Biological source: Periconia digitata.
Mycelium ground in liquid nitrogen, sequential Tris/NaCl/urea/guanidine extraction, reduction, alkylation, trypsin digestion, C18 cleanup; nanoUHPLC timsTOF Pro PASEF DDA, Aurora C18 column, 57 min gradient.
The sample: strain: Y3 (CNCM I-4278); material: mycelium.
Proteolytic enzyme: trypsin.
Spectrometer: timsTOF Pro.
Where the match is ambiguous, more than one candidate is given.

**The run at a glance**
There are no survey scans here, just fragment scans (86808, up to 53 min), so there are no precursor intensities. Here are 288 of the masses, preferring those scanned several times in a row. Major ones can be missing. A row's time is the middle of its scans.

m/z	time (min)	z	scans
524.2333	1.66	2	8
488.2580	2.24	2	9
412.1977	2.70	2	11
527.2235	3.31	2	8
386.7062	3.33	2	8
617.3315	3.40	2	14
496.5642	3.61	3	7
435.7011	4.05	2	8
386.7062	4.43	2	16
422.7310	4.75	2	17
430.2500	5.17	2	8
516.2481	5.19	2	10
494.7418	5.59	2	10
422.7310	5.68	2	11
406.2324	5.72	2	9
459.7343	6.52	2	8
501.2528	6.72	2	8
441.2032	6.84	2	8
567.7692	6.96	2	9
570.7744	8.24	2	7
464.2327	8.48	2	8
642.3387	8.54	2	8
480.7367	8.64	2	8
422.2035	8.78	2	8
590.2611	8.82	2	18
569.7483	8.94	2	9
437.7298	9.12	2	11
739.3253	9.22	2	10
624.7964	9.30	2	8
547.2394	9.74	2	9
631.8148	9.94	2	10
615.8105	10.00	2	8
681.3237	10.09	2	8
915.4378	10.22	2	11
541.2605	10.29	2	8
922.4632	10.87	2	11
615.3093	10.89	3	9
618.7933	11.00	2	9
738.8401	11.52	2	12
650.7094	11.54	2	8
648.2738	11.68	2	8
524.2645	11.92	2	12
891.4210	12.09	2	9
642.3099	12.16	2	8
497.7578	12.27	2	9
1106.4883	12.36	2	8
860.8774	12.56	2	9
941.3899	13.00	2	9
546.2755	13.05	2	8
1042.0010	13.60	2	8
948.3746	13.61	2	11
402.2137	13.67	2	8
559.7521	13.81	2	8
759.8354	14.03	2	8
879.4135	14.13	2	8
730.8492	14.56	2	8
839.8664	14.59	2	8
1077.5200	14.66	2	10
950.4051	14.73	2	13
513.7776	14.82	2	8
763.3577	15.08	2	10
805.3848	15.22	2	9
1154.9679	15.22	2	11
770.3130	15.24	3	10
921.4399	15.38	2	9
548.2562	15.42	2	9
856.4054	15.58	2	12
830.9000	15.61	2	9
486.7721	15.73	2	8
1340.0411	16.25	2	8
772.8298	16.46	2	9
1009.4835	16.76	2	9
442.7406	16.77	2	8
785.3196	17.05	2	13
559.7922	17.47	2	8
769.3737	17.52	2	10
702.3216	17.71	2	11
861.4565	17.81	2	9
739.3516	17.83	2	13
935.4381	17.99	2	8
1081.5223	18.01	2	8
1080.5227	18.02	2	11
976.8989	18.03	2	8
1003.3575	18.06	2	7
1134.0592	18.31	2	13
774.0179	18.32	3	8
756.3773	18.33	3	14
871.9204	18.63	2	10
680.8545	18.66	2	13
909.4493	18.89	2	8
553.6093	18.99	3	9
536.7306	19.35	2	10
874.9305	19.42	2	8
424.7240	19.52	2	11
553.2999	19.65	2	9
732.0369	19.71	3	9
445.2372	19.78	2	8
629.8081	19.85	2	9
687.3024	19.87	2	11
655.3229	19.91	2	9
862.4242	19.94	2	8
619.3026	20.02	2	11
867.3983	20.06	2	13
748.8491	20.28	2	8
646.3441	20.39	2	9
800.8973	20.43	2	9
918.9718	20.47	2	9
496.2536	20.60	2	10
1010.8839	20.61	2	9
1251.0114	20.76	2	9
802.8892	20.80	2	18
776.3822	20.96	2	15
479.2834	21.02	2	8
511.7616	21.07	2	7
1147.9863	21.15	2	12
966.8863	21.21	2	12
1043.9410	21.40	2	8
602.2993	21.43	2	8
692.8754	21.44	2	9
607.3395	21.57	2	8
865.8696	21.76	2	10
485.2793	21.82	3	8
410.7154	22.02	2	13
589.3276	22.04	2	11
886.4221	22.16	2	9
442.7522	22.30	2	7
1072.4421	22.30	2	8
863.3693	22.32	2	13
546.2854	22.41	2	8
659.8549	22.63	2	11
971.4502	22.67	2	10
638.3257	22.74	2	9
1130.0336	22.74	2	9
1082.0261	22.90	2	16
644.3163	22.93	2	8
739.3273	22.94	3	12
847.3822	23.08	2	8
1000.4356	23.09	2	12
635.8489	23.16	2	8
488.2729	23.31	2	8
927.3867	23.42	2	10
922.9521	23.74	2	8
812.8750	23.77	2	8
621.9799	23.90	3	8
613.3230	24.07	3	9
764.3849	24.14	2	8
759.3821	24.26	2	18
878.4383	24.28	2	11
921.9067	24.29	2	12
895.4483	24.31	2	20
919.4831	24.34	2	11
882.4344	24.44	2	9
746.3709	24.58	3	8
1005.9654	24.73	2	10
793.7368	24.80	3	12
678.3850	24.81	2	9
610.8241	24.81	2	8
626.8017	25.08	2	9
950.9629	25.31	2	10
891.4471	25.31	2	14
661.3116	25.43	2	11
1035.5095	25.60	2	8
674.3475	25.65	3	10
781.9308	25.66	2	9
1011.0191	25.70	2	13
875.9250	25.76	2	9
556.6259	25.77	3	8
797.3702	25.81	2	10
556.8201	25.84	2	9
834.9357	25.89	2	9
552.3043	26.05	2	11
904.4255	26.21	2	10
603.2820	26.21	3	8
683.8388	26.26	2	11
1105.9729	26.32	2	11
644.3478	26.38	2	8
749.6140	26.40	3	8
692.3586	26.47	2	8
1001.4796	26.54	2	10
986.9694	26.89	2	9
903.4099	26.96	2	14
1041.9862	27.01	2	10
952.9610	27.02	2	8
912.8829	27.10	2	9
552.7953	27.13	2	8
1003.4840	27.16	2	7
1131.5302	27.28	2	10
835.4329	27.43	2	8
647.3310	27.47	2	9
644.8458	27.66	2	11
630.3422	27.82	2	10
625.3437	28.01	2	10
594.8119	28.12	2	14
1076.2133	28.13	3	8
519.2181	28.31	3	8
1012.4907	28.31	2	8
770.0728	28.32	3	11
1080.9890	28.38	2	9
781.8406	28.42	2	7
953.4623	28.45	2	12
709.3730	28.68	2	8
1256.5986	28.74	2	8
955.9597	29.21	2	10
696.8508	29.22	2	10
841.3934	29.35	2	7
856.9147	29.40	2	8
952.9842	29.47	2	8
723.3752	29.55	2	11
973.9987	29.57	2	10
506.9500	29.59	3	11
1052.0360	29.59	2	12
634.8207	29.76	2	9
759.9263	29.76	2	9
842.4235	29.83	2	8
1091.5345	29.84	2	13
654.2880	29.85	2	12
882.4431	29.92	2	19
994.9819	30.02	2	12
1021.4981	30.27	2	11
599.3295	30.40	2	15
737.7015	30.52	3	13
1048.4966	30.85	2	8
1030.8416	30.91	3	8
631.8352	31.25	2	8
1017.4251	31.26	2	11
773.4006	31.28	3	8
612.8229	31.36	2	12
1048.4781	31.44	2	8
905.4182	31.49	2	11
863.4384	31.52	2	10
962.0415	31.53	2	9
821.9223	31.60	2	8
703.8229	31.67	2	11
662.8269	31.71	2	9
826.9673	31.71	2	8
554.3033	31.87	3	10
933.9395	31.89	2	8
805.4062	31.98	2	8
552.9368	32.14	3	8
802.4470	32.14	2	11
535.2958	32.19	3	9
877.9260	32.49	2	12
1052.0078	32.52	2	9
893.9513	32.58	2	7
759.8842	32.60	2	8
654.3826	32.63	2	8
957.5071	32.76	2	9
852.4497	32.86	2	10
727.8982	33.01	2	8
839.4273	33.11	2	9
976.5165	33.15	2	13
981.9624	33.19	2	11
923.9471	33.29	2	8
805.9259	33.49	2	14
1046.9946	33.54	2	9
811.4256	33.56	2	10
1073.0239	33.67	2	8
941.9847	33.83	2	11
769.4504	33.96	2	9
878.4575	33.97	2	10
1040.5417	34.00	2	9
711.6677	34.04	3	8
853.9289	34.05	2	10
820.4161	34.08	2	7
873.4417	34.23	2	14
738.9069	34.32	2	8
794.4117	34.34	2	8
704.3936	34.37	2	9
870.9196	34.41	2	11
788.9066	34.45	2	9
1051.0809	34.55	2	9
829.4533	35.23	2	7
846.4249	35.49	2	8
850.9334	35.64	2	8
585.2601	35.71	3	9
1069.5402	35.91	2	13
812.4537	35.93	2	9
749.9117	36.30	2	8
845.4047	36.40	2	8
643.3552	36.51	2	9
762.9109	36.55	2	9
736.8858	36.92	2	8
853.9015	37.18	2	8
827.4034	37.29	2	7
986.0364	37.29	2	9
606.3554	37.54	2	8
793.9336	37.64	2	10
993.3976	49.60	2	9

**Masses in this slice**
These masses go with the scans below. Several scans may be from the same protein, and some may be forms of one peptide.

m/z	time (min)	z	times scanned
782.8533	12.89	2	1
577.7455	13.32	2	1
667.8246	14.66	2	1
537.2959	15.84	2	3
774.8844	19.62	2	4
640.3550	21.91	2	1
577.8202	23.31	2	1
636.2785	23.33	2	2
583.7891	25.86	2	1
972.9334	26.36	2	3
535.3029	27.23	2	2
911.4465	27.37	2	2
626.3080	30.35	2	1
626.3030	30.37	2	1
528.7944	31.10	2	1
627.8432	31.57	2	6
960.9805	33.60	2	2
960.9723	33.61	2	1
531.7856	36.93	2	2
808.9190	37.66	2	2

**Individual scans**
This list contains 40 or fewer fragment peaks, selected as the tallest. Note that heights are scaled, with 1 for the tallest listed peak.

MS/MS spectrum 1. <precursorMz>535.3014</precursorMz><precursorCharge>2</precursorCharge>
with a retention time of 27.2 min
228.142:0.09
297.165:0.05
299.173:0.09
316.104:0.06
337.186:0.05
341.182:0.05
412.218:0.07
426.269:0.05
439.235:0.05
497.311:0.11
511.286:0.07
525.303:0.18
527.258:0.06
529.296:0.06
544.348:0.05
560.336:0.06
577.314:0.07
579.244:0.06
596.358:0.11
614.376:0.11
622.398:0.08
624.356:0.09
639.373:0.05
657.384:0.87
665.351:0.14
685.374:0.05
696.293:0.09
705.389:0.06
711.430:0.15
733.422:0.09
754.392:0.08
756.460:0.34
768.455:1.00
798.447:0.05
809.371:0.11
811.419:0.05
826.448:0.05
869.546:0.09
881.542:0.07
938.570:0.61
First choice: MGIGPSVAIPK
Match probability: 0.99
From: Uncharacterized protein (PDIGIT_LOCUS4365, A0A9W4XH03)
Fragment assignments:
ion	m/z
y6	614.376
y7	711.430
y8	768.455
y9	881.542
y10	938.570
b9	826.448
a9	798.447
internal GPSV	341.182

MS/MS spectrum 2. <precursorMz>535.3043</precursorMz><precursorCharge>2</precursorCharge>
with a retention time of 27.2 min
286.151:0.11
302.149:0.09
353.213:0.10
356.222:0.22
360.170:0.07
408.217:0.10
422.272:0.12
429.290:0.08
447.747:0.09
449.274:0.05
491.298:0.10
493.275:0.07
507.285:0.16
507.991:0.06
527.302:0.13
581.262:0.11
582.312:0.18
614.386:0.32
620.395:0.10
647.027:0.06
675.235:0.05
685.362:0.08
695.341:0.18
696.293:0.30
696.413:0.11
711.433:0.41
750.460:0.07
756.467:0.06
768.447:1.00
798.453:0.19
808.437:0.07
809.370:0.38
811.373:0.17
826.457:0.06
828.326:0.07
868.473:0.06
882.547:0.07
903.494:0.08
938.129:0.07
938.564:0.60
The same precursor as scan 1 and at about the same time. The peaks in common include that scan's b9, y6, y7, y8 and y10.
First choice: MGIGPSVAIPK
Match probability: 0.99
From: Uncharacterized protein (PDIGIT_LOCUS4365, A0A9W4XH03)
Fragment assignments:
ion	m/z
y6	614.386
y7	711.433
y7++	356.222
y8	768.447
y10	938.564
b3	302.149
b9	826.457
y8-H2O	750.460
b8-H2O	695.341
b9-H2O	808.437
a9	798.453

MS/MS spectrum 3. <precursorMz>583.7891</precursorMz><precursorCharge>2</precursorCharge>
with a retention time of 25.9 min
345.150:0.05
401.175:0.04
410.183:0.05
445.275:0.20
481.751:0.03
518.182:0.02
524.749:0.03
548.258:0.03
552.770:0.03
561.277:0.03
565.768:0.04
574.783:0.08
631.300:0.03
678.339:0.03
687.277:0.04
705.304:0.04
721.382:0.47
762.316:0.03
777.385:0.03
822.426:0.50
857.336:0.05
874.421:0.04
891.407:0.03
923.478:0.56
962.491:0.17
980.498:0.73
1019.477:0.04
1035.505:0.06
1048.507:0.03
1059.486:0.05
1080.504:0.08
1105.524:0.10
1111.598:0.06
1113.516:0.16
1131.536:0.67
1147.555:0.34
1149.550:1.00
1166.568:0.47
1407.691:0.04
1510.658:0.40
First choice: WGTTFEGLQK
Match probability: 0.99
From: Uncharacterized protein (PDIGIT_LOCUS4365, A0A9W4XH03)
Fragment assignments:
ion	m/z
y4	445.275
y6	721.382
y7	822.426
y8	923.478
y9	980.498
b3	345.150
y9-H2O	962.491
y9-H2O++	481.751
parent-H2O++	574.783
parent	1166.568

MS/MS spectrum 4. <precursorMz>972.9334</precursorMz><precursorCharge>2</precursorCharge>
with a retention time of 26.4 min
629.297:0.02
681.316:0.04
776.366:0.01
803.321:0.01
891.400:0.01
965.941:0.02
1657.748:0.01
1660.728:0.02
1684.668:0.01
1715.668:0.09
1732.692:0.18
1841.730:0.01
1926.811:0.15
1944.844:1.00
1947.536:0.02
First choice: unknown

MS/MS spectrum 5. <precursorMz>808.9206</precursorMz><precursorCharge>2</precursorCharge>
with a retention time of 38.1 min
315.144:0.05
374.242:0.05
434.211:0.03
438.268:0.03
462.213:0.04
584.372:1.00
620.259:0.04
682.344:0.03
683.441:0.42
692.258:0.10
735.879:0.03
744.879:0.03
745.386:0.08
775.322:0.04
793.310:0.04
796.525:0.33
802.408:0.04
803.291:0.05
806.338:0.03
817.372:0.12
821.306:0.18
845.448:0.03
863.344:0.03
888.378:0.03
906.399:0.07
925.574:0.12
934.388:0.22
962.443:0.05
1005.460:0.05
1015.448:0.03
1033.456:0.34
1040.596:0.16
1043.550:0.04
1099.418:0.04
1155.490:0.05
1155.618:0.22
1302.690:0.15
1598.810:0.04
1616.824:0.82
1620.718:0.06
First choice: AGWFDDEIVPIQVK
Match probability: 0.99
From: Uncharacterized protein (PDIGIT_LOCUS4365, A0A9W4XH03)
Fragment assignments:
ion	m/z
y3	374.242
y5	584.372
y6	683.441
y7	796.525
y8	925.574
y9	1040.596
y10	1155.618
y11	1302.690
y12++	744.879
b3	315.144
b4	462.213
b6	692.258
b7	821.306
b8	934.388
b9	1033.456
y12-H2O++	735.879
b7-H2O	803.291
b9-H2O	1015.448
a7	793.310
a8	906.399
a9	1005.460
parent	1616.824
internal VPIQ	438.268

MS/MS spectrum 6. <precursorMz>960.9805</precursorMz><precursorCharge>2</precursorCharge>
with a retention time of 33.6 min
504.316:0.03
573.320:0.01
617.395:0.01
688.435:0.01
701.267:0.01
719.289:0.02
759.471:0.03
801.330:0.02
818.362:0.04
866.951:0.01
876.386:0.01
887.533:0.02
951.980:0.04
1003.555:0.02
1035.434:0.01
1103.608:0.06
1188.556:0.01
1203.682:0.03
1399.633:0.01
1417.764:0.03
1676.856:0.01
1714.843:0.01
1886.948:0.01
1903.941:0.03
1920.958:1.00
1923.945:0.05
First choice: STGGNSSQVTDGAAAILLMK
Match probability: 0.90
From: Uncharacterized protein (PDIGIT_LOCUS4365, A0A9W4XH03)
Fragment assignments:
ion	m/z
y4	504.316
y5	617.395
y6	688.435
y7	759.471
y9	887.533
y11	1103.608
y14	1417.764
y18++	866.951
b8	719.289
b9	818.362
y18-H2O	1714.843
b8-H2O	701.267
b9-NH3	801.330
b16-H2O	1399.633
parent-H2O++	951.980
parent	1920.958

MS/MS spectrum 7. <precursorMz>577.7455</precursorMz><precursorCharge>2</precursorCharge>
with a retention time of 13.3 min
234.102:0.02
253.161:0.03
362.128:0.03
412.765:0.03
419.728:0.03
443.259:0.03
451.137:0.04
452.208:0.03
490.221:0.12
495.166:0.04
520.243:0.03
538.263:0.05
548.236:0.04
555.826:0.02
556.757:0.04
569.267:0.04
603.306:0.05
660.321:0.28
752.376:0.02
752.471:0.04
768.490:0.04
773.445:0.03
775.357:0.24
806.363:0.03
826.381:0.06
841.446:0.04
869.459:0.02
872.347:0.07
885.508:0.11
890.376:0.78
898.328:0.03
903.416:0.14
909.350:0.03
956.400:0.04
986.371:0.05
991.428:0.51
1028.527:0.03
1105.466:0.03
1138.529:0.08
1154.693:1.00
First choice: YTDDGLEDAR
Match probability: 0.99
From: AAA+ ATPase domain-containing protein (PDIGIT_LOCUS14285, A0A9W4USM5)
Fragment assignments:
ion	m/z
y4	490.221
y5	603.306
y6	660.321
y7	775.357
y8	890.376
y9	991.428
b4	495.166
b8	909.350
b3-H2O	362.128

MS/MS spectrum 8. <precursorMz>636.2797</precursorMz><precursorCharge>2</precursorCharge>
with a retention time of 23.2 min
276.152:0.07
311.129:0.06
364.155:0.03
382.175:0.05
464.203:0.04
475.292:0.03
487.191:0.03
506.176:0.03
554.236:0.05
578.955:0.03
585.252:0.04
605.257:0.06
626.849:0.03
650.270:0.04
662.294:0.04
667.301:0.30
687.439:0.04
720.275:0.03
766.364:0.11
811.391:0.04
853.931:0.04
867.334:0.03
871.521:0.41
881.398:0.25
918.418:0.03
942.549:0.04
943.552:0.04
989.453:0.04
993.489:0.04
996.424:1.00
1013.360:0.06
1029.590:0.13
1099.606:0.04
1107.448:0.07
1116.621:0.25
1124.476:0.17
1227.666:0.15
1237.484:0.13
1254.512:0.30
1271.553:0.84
First choice: FQDDVDFETR
Match probability: 0.99
From: Uncharacterized protein (PDIGIT_LOCUS9172, A0A9W4XWI8)
Fragment assignments:
ion	m/z
y5	667.301
y6	766.364
y7	881.398
y8	996.424
y9	1124.476
b4	506.176
b5	605.257
b6	720.275
b7	867.334
y5-NH3	650.270
y9-NH3	1107.448
y9-NH3++	554.236
parent	1271.553

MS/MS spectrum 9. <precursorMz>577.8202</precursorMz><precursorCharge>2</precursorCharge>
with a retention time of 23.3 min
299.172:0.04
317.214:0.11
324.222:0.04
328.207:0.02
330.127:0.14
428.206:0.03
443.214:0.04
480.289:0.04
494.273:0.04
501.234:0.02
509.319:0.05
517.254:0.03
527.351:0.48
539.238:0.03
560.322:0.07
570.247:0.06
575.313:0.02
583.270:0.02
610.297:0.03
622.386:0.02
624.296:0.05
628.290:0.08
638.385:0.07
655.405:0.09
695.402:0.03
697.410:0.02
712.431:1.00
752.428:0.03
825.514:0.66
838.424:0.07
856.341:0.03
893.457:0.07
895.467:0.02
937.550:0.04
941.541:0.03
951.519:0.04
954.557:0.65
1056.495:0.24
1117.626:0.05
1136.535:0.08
First choice: AEELGQPILGK
Match probability: 0.99
From: Uncharacterized protein (PDIGIT_LOCUS4365, A0A9W4XH03)
Fragment assignments:
ion	m/z
y3	317.214
y5	527.351
y6	655.405
y6++	328.207
y7	712.431
y8	825.514
y9	954.557
b3	330.127
b4	443.214
b6	628.290
b8	838.424
y6-NH3	638.385
y7-NH3	695.402
internal LGQ	299.172

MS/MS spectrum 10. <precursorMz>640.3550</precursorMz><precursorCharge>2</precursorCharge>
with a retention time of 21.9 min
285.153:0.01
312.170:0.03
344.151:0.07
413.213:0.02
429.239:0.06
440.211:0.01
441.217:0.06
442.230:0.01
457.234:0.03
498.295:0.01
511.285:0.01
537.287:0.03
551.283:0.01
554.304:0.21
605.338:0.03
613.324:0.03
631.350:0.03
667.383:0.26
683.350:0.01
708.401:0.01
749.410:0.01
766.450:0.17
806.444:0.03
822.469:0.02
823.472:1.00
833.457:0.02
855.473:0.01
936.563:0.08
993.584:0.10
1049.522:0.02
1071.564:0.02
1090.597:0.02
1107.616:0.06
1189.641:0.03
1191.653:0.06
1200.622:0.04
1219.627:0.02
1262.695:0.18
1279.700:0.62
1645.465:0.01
First choice: ATNGIGVILEHR
Match probability: 0.99
From: Uncharacterized protein (PDIGIT_LOCUS7959, A0A9W4UGG5)
Fragment assignments:
ion	m/z
y2	312.170
y3	441.217
y4	554.304
y5	667.383
y6	766.450
y7	823.472
y8	936.563
y9	993.584
y10	1107.616
b4	344.151
b5	457.234
b7	613.324
y7-NH3	806.444
y10-NH3	1090.597
y11-NH3	1191.653
b5-NH3	440.211
b8-H2O	708.401
b9-NH3	822.469
a5	429.239
parent-H2O++	631.350
parent	1279.700
internal NGI	285.153

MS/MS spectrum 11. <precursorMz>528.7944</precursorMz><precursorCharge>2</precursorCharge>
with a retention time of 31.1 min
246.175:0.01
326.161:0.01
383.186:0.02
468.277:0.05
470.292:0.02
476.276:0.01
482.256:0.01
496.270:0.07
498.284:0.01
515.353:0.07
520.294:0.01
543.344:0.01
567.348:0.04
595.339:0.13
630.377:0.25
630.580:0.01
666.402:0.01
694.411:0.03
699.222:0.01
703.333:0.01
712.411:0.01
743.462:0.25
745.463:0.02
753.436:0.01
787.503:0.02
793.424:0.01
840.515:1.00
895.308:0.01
First choice: DTPLDGIVVK
Match probability: 0.90
From: Uncharacterized protein (PDIGIT_LOCUS4365, A0A9W4XH03)
Fragment assignments:
ion	m/z
y5	515.353
y6	630.377
y7	743.462
y8	840.515
b8-H2O	793.424
parent-NH3++	520.294

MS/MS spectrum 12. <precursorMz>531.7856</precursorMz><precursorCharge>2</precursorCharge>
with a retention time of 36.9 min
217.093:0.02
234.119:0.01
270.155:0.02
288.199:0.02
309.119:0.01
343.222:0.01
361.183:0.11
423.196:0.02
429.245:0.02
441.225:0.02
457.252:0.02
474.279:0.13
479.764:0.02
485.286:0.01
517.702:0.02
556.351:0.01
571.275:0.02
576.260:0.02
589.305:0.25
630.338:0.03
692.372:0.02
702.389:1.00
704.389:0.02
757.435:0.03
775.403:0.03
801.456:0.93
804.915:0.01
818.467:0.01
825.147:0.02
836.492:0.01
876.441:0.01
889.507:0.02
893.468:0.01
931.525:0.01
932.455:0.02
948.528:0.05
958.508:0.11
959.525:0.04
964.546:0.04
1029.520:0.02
First choice: NFVIDWIR
Match probability: 0.99
From: Uncharacterized protein (PDIGIT_LOCUS7959, A0A9W4UGG5)
Fragment assignments:
ion	m/z
y2	288.199
y5	702.389
y6	801.456
y7	948.528
b3	361.183
b4	474.279
b5	589.305
b4-NH3	457.252
b5-H2O	571.275
a2	234.119

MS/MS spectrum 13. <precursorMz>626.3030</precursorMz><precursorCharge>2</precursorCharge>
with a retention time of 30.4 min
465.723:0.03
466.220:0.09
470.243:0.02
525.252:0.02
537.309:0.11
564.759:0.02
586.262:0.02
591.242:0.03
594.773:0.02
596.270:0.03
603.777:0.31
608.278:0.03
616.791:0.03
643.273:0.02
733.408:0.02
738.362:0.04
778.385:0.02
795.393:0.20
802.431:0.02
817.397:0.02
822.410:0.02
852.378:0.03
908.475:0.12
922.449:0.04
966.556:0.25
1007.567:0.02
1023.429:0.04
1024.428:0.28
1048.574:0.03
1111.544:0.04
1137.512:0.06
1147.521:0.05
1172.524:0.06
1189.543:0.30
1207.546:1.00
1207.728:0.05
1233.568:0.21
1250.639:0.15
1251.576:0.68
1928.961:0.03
First choice: EDVIGDALTYR
Match probability: 0.90
From: Uncharacterized protein (PDIGIT_LOCUS9172, A0A9W4XWI8)
Fragment assignments:
ion	m/z
y7	795.393
y8	908.475
y9	1007.567
y7-NH3	778.385

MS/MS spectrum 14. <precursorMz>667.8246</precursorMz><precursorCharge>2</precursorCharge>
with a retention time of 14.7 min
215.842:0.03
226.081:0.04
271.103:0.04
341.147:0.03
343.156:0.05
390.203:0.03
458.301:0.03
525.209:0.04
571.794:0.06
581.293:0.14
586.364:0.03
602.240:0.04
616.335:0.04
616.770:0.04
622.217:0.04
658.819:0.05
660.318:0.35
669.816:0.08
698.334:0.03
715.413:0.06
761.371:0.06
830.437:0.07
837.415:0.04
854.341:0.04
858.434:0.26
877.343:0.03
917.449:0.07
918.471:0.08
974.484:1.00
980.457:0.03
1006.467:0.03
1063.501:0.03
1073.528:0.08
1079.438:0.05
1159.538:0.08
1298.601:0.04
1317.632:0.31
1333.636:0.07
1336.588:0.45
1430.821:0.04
First choice: SSSVGSDEQVLAR
Match probability: 0.90
From: Amino acid transporter (PDIGIT_LOCUS4922, A0A9W4UAN3)
Fragment assignments:
ion	m/z
y4	458.301
y5	586.364
y6	715.413
y7	830.437
y8	917.449
y9	974.484
b9	877.343
y11-H2O++	571.794
b4-H2O	343.156
b7-H2O	602.240
parent-H2O++	658.819

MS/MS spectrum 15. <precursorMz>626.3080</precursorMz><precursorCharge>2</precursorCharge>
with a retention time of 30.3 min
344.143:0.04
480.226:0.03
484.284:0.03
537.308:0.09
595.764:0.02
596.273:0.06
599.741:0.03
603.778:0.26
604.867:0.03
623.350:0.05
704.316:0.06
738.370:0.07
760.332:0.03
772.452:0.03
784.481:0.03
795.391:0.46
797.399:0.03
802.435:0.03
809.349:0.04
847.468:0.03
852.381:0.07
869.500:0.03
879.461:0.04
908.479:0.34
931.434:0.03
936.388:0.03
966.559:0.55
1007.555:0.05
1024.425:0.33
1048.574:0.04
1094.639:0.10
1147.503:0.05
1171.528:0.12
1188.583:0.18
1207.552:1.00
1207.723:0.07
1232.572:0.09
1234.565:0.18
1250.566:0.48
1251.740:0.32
The same precursor as scan 13 and at about the same time. The peaks in common include scan 13's y7, y8 and y9.
First choice: EDVIGDALTYR
Match probability: 0.99
From: Uncharacterized protein (PDIGIT_LOCUS9172, A0A9W4XWI8)
Fragment assignments:
ion	m/z
y5	623.350
y6	738.370
y7	795.391
y8	908.479
y9	1007.555
b3	344.143

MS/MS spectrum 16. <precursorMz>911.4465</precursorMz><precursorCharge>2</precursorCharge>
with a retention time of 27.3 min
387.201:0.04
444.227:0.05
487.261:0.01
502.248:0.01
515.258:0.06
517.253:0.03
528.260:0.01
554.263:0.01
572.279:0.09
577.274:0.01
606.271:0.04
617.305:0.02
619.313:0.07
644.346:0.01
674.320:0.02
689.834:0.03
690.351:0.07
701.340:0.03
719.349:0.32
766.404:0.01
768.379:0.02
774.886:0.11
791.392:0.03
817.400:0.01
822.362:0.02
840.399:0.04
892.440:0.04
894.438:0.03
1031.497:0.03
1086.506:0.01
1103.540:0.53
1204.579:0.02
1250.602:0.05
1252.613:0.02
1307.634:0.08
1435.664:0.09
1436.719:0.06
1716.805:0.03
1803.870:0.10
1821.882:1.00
First choice: AAMLGAGFPNTTAGSSVNR
Match probability: 0.99
From: Uncharacterized protein (PDIGIT_LOCUS4365, A0A9W4XH03)
Fragment assignments:
ion	m/z
y6	619.313
y7	690.351
y8	791.392
y9	892.440
y11	1103.540
y12	1250.602
y13	1307.634
y14++	689.834
y15	1435.664
y16++	774.886
y17++	840.399
b4	387.201
b5	444.227
b6	515.258
b7	572.279
b8	719.349
b11	1031.497
y11-NH3	1086.506
y12-NH3++	617.305
b7-H2O	554.263
b8-H2O	701.340
parent	1821.882

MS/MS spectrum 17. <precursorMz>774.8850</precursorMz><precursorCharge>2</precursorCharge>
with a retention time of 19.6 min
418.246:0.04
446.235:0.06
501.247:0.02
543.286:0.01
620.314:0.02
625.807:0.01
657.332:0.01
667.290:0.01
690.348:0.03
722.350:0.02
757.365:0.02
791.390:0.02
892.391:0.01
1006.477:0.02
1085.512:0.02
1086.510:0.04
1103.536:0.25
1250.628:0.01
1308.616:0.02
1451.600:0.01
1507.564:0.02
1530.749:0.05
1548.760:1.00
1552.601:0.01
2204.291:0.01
Against scan 16, this peptide measures about 273.12 Da lighter. The peaks in common include scan 16's y7, y8, y11 and y12. Shifted by that mass: scan 16's b8 to 446.235 (b5 here).
First choice: LGAGFPNTTAGSSVNR
Match probability: 0.90
From: Uncharacterized protein (PDIGIT_LOCUS4365, A0A9W4XH03)
Fragment assignments:
ion	m/z
y7	690.348
y8	791.390
y10	1006.477
y11	1103.536
y12	1250.628
y12++	625.807
b5	446.235
b6	543.286
b7	657.332
y11-H2O	1085.512
y11-NH3	1086.510
parent	1548.760

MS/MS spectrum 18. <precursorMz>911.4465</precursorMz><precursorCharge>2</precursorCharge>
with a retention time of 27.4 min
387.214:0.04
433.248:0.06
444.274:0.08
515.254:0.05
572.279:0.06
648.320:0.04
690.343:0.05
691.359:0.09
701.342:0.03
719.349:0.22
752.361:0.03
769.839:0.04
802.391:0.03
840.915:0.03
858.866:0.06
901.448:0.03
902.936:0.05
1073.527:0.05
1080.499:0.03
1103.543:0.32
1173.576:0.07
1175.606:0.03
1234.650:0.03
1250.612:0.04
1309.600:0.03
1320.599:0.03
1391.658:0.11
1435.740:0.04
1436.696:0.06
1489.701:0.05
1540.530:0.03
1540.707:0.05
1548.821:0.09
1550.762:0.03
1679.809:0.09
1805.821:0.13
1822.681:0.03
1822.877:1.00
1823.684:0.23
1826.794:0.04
Same precursor as scan 16 and at about the same time. The peaks in common include scan 16's b6, b7, b8, y7, y11 and y12.
First choice: AAMLGAGFPNTTAGSSVNR
Match probability: 0.60
Not ruled out: another sequence or form (prob. 0.40)
From: Uncharacterized protein (PDIGIT_LOCUS4365, A0A9W4XH03), if the peptide is right
Fragment assignments:
ion	m/z
y7	690.343
y11	1103.543
y12	1250.612
y17	1679.809
b6	515.254
b7	572.279
b8	719.349
b8-H2O	701.342
a8	691.359
parent-NH3++	902.936

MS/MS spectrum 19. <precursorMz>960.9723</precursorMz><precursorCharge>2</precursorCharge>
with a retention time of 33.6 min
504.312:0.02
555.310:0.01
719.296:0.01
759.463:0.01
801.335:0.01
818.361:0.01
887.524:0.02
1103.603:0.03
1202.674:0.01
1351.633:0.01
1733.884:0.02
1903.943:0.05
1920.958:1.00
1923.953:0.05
Same precursor as scan 6 and at about the same time. Recurring here: scan 6's b8, b9, y4, y7, y9 and y11.
First choice: STGGNSSQVTDGAAAILLMK
Match probability: 0.60
Not ruled out: another sequence or form (prob. 0.40)
From: Uncharacterized protein (PDIGIT_LOCUS4365, A0A9W4XH03), if the peptide is right
Fragment assignments:
ion	m/z
y4	504.312
y7	759.463
y9	887.524
y11	1103.603
y12	1202.674
b8	719.296
b9	818.361
b9-NH3	801.335
parent	1920.958

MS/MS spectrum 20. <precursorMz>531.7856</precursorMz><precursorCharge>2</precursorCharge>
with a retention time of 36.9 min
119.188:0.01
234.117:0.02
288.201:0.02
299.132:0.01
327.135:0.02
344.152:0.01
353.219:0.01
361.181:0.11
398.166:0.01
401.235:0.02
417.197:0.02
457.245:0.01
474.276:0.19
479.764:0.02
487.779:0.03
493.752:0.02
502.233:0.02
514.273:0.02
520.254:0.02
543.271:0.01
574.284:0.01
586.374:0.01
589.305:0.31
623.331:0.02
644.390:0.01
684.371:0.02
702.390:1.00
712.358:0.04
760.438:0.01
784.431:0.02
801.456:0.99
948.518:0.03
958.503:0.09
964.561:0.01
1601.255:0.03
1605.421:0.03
The same precursor as scan 12 and at about the same time. Recurring here: scan 12's b3, b4, b5, y2, y5, y6 and y7.
First choice: NFVIDWIR
Match probability: 0.99
From: Uncharacterized protein (PDIGIT_LOCUS7959, A0A9W4UGG5)
Fragment assignments:
ion	m/z
y2	288.201
y5	702.390
y6	801.456
y6++	401.235
y7	948.518
b3	361.181
b4	474.276
b5	589.305
y5-H2O	684.371
y6-NH3	784.431
b3-NH3	344.152
b4-NH3	457.245

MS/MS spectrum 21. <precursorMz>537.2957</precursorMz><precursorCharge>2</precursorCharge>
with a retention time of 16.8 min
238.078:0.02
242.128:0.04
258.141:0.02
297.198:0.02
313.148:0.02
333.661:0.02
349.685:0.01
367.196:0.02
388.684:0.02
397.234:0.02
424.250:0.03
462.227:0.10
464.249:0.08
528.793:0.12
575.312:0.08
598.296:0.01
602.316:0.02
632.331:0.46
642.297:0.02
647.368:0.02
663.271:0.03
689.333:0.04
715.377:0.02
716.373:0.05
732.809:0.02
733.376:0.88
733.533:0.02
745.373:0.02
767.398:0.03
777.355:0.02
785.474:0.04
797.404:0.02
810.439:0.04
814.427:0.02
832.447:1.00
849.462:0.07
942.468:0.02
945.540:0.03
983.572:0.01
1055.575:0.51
First choice: QIVTGLSEAR
Match probability: 0.99
From: Uncharacterized protein (PDIGIT_LOCUS4365, A0A9W4XH03)
Fragment assignments:
ion	m/z
y4	462.227
y5	575.312
y6	632.331
y7	733.376
y7++	367.196
y8	832.447
y9	945.540
y7-H2O	715.377
y8-H2O	814.427
b4-H2O	424.250
b8-H2O	810.439
internal VTG	258.141

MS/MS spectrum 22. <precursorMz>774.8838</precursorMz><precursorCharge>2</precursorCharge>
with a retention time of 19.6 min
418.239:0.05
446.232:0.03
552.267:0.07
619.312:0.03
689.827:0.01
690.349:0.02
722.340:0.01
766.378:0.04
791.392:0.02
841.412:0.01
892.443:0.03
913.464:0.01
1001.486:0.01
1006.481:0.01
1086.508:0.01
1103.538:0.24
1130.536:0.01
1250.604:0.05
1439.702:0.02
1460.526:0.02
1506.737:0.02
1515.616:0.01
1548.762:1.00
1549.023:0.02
Same precursor as scan 17 and at about the same time. The peaks in common include scan 17's b5, y7, y8, y10, y11 and y12.
First choice: LGAGFPNTTAGSSVNR
Match probability: 0.99
From: Uncharacterized protein (PDIGIT_LOCUS4365, A0A9W4XH03)
Fragment assignments:
ion	m/z
y6	619.312
y7	690.349
y8	791.392
y9	892.443
y10	1006.481
y11	1103.538
y11++	552.267
y12	1250.604
y14++	689.827
b5	446.232
y11-NH3	1086.508
b9-H2O	841.412
a5	418.239
parent-NH3++	766.378
parent	1548.762

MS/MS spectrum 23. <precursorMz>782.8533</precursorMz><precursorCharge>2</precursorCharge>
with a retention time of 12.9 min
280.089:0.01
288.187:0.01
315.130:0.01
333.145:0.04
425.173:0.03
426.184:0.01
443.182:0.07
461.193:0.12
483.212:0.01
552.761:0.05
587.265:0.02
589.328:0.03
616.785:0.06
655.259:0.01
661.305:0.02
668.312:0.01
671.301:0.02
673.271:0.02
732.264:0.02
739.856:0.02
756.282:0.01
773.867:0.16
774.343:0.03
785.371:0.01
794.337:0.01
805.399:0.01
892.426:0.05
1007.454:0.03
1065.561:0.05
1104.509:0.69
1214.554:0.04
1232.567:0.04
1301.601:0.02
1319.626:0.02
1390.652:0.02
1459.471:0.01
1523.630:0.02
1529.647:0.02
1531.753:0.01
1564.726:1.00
First choice: SSASQPDSTDATELR
Match probability: 0.99
From: Nitrogen regulatory protein areA GATA-like domain-containing protein (PDIGIT_LOCUS5209, A0A9W4UA55)
Fragment assignments:
ion	m/z
y5	589.328
y7	805.399
y8	892.426
y9	1007.454
y10	1104.509
y10++	552.761
y11	1232.567
y11++	616.785
y12	1319.626
y13	1390.652
b4	333.145
b5	461.193
b7	673.271
y11-H2O	1214.554
y12-H2O	1301.601
b4-H2O	315.130
b5-H2O	443.182
b7-H2O	655.259
parent-H2O++	773.867
parent-NH3++	774.343

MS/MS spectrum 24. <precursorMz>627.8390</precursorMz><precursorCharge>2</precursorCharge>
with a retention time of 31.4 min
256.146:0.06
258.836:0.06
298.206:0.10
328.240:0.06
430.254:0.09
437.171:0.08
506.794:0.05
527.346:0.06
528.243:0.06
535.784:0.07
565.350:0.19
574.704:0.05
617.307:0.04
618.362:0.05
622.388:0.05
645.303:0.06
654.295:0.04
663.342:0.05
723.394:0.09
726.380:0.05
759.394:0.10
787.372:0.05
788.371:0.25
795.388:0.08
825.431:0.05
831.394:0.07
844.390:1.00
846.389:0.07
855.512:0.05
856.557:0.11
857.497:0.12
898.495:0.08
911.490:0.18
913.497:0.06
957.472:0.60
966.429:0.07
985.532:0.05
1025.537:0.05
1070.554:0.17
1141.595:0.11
First choice: LAIIGGNADPWK
Match probability: 0.99
From: Uncharacterized protein (PDIGIT_LOCUS7959, A0A9W4UGG5)
Fragment assignments:
ion	m/z
y7	787.372
y8	844.390
y9	957.472
y10	1070.554
y10++	535.784
y11	1141.595
b3	298.206
b9	825.431
y4-NH3	528.243

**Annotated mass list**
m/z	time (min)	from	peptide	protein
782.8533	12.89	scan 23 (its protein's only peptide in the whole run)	SSASQPDSTDATELR	Nitrogen regulatory protein areA GATA-like domain-containing protein (A0A9W4UA55) (rests on one peptide)
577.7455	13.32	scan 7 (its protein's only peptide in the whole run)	YTDDGLEDAR	AAA+ ATPase domain-containing protein (A0A9W4USM5) (rests on one peptide)
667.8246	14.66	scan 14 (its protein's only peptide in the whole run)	SSSVGSDEQVLAR	Amino acid transporter (A0A9W4UAN3) (rests on one peptide)
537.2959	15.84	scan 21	QIVTGLSEAR	Uncharacterized protein (A0A9W4XH03)
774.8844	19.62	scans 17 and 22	LGAGFPNTTAGSSVNR	Uncharacterized protein (A0A9W4XH03)
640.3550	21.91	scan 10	ATNGIGVILEHR	Uncharacterized protein (A0A9W4UGG5)
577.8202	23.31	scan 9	AEELGQPILGK	Uncharacterized protein (A0A9W4XH03)
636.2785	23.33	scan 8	FQDDVDFETR	Uncharacterized protein (A0A9W4XWI8)
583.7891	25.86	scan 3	WGTTFEGLQK	Uncharacterized protein (A0A9W4XH03)
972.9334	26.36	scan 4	unlabelled	-
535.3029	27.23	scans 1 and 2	MGIGPSVAIPK	Uncharacterized protein (A0A9W4XH03)
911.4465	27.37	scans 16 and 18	AAMLGAGFPNTTAGSSVNR	Uncharacterized protein (A0A9W4XH03)
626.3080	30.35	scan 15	EDVIGDALTYR	Uncharacterized protein (A0A9W4XWI8)
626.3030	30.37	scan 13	EDVIGDALTYR	Uncharacterized protein (A0A9W4XWI8)
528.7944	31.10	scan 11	DTPLDGIVVK	Uncharacterized protein (A0A9W4XH03)
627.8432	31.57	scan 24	LAIIGGNADPWK	Uncharacterized protein (A0A9W4UGG5)
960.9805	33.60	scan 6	STGGNSSQVTDGAAAILLMK	Uncharacterized protein (A0A9W4XH03)
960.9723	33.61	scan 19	STGGNSSQVTDGAAAILLMK (uncertain)	Uncharacterized protein (A0A9W4XH03), if the peptide is right
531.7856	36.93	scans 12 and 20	NFVIDWIR	Uncharacterized protein (A0A9W4UGG5)
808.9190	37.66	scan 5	AGWFDDEIVPIQVK	Uncharacterized protein (A0A9W4XH03)

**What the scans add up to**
- Scans 1, 2, 3, 5, 6, 9, 11, 16, 17, 21 and 22: 9 peptides of Uncharacterized protein (PDIGIT_LOCUS4365, A0A9W4XH03). These scans cover residues 50-59, 94-112, 207-220, 242-251, 263-282, 286-296, 310-320 and 379-388 of its 416 residues. Scans 18 and 19 may belong here too.
- Scans 8, 13 and 15: 2 peptides of Uncharacterized protein (PDIGIT_LOCUS9172, A0A9W4XWI8). These scans cover residues 521-531 and 584-593 of its 991 residues.
- Scans 10, 12, 20 and 24: 3 peptides of Uncharacterized protein (PDIGIT_LOCUS7959, A0A9W4UGG5). These scans cover residues 129-140, 468-479 and 537-544 of its 556 residues.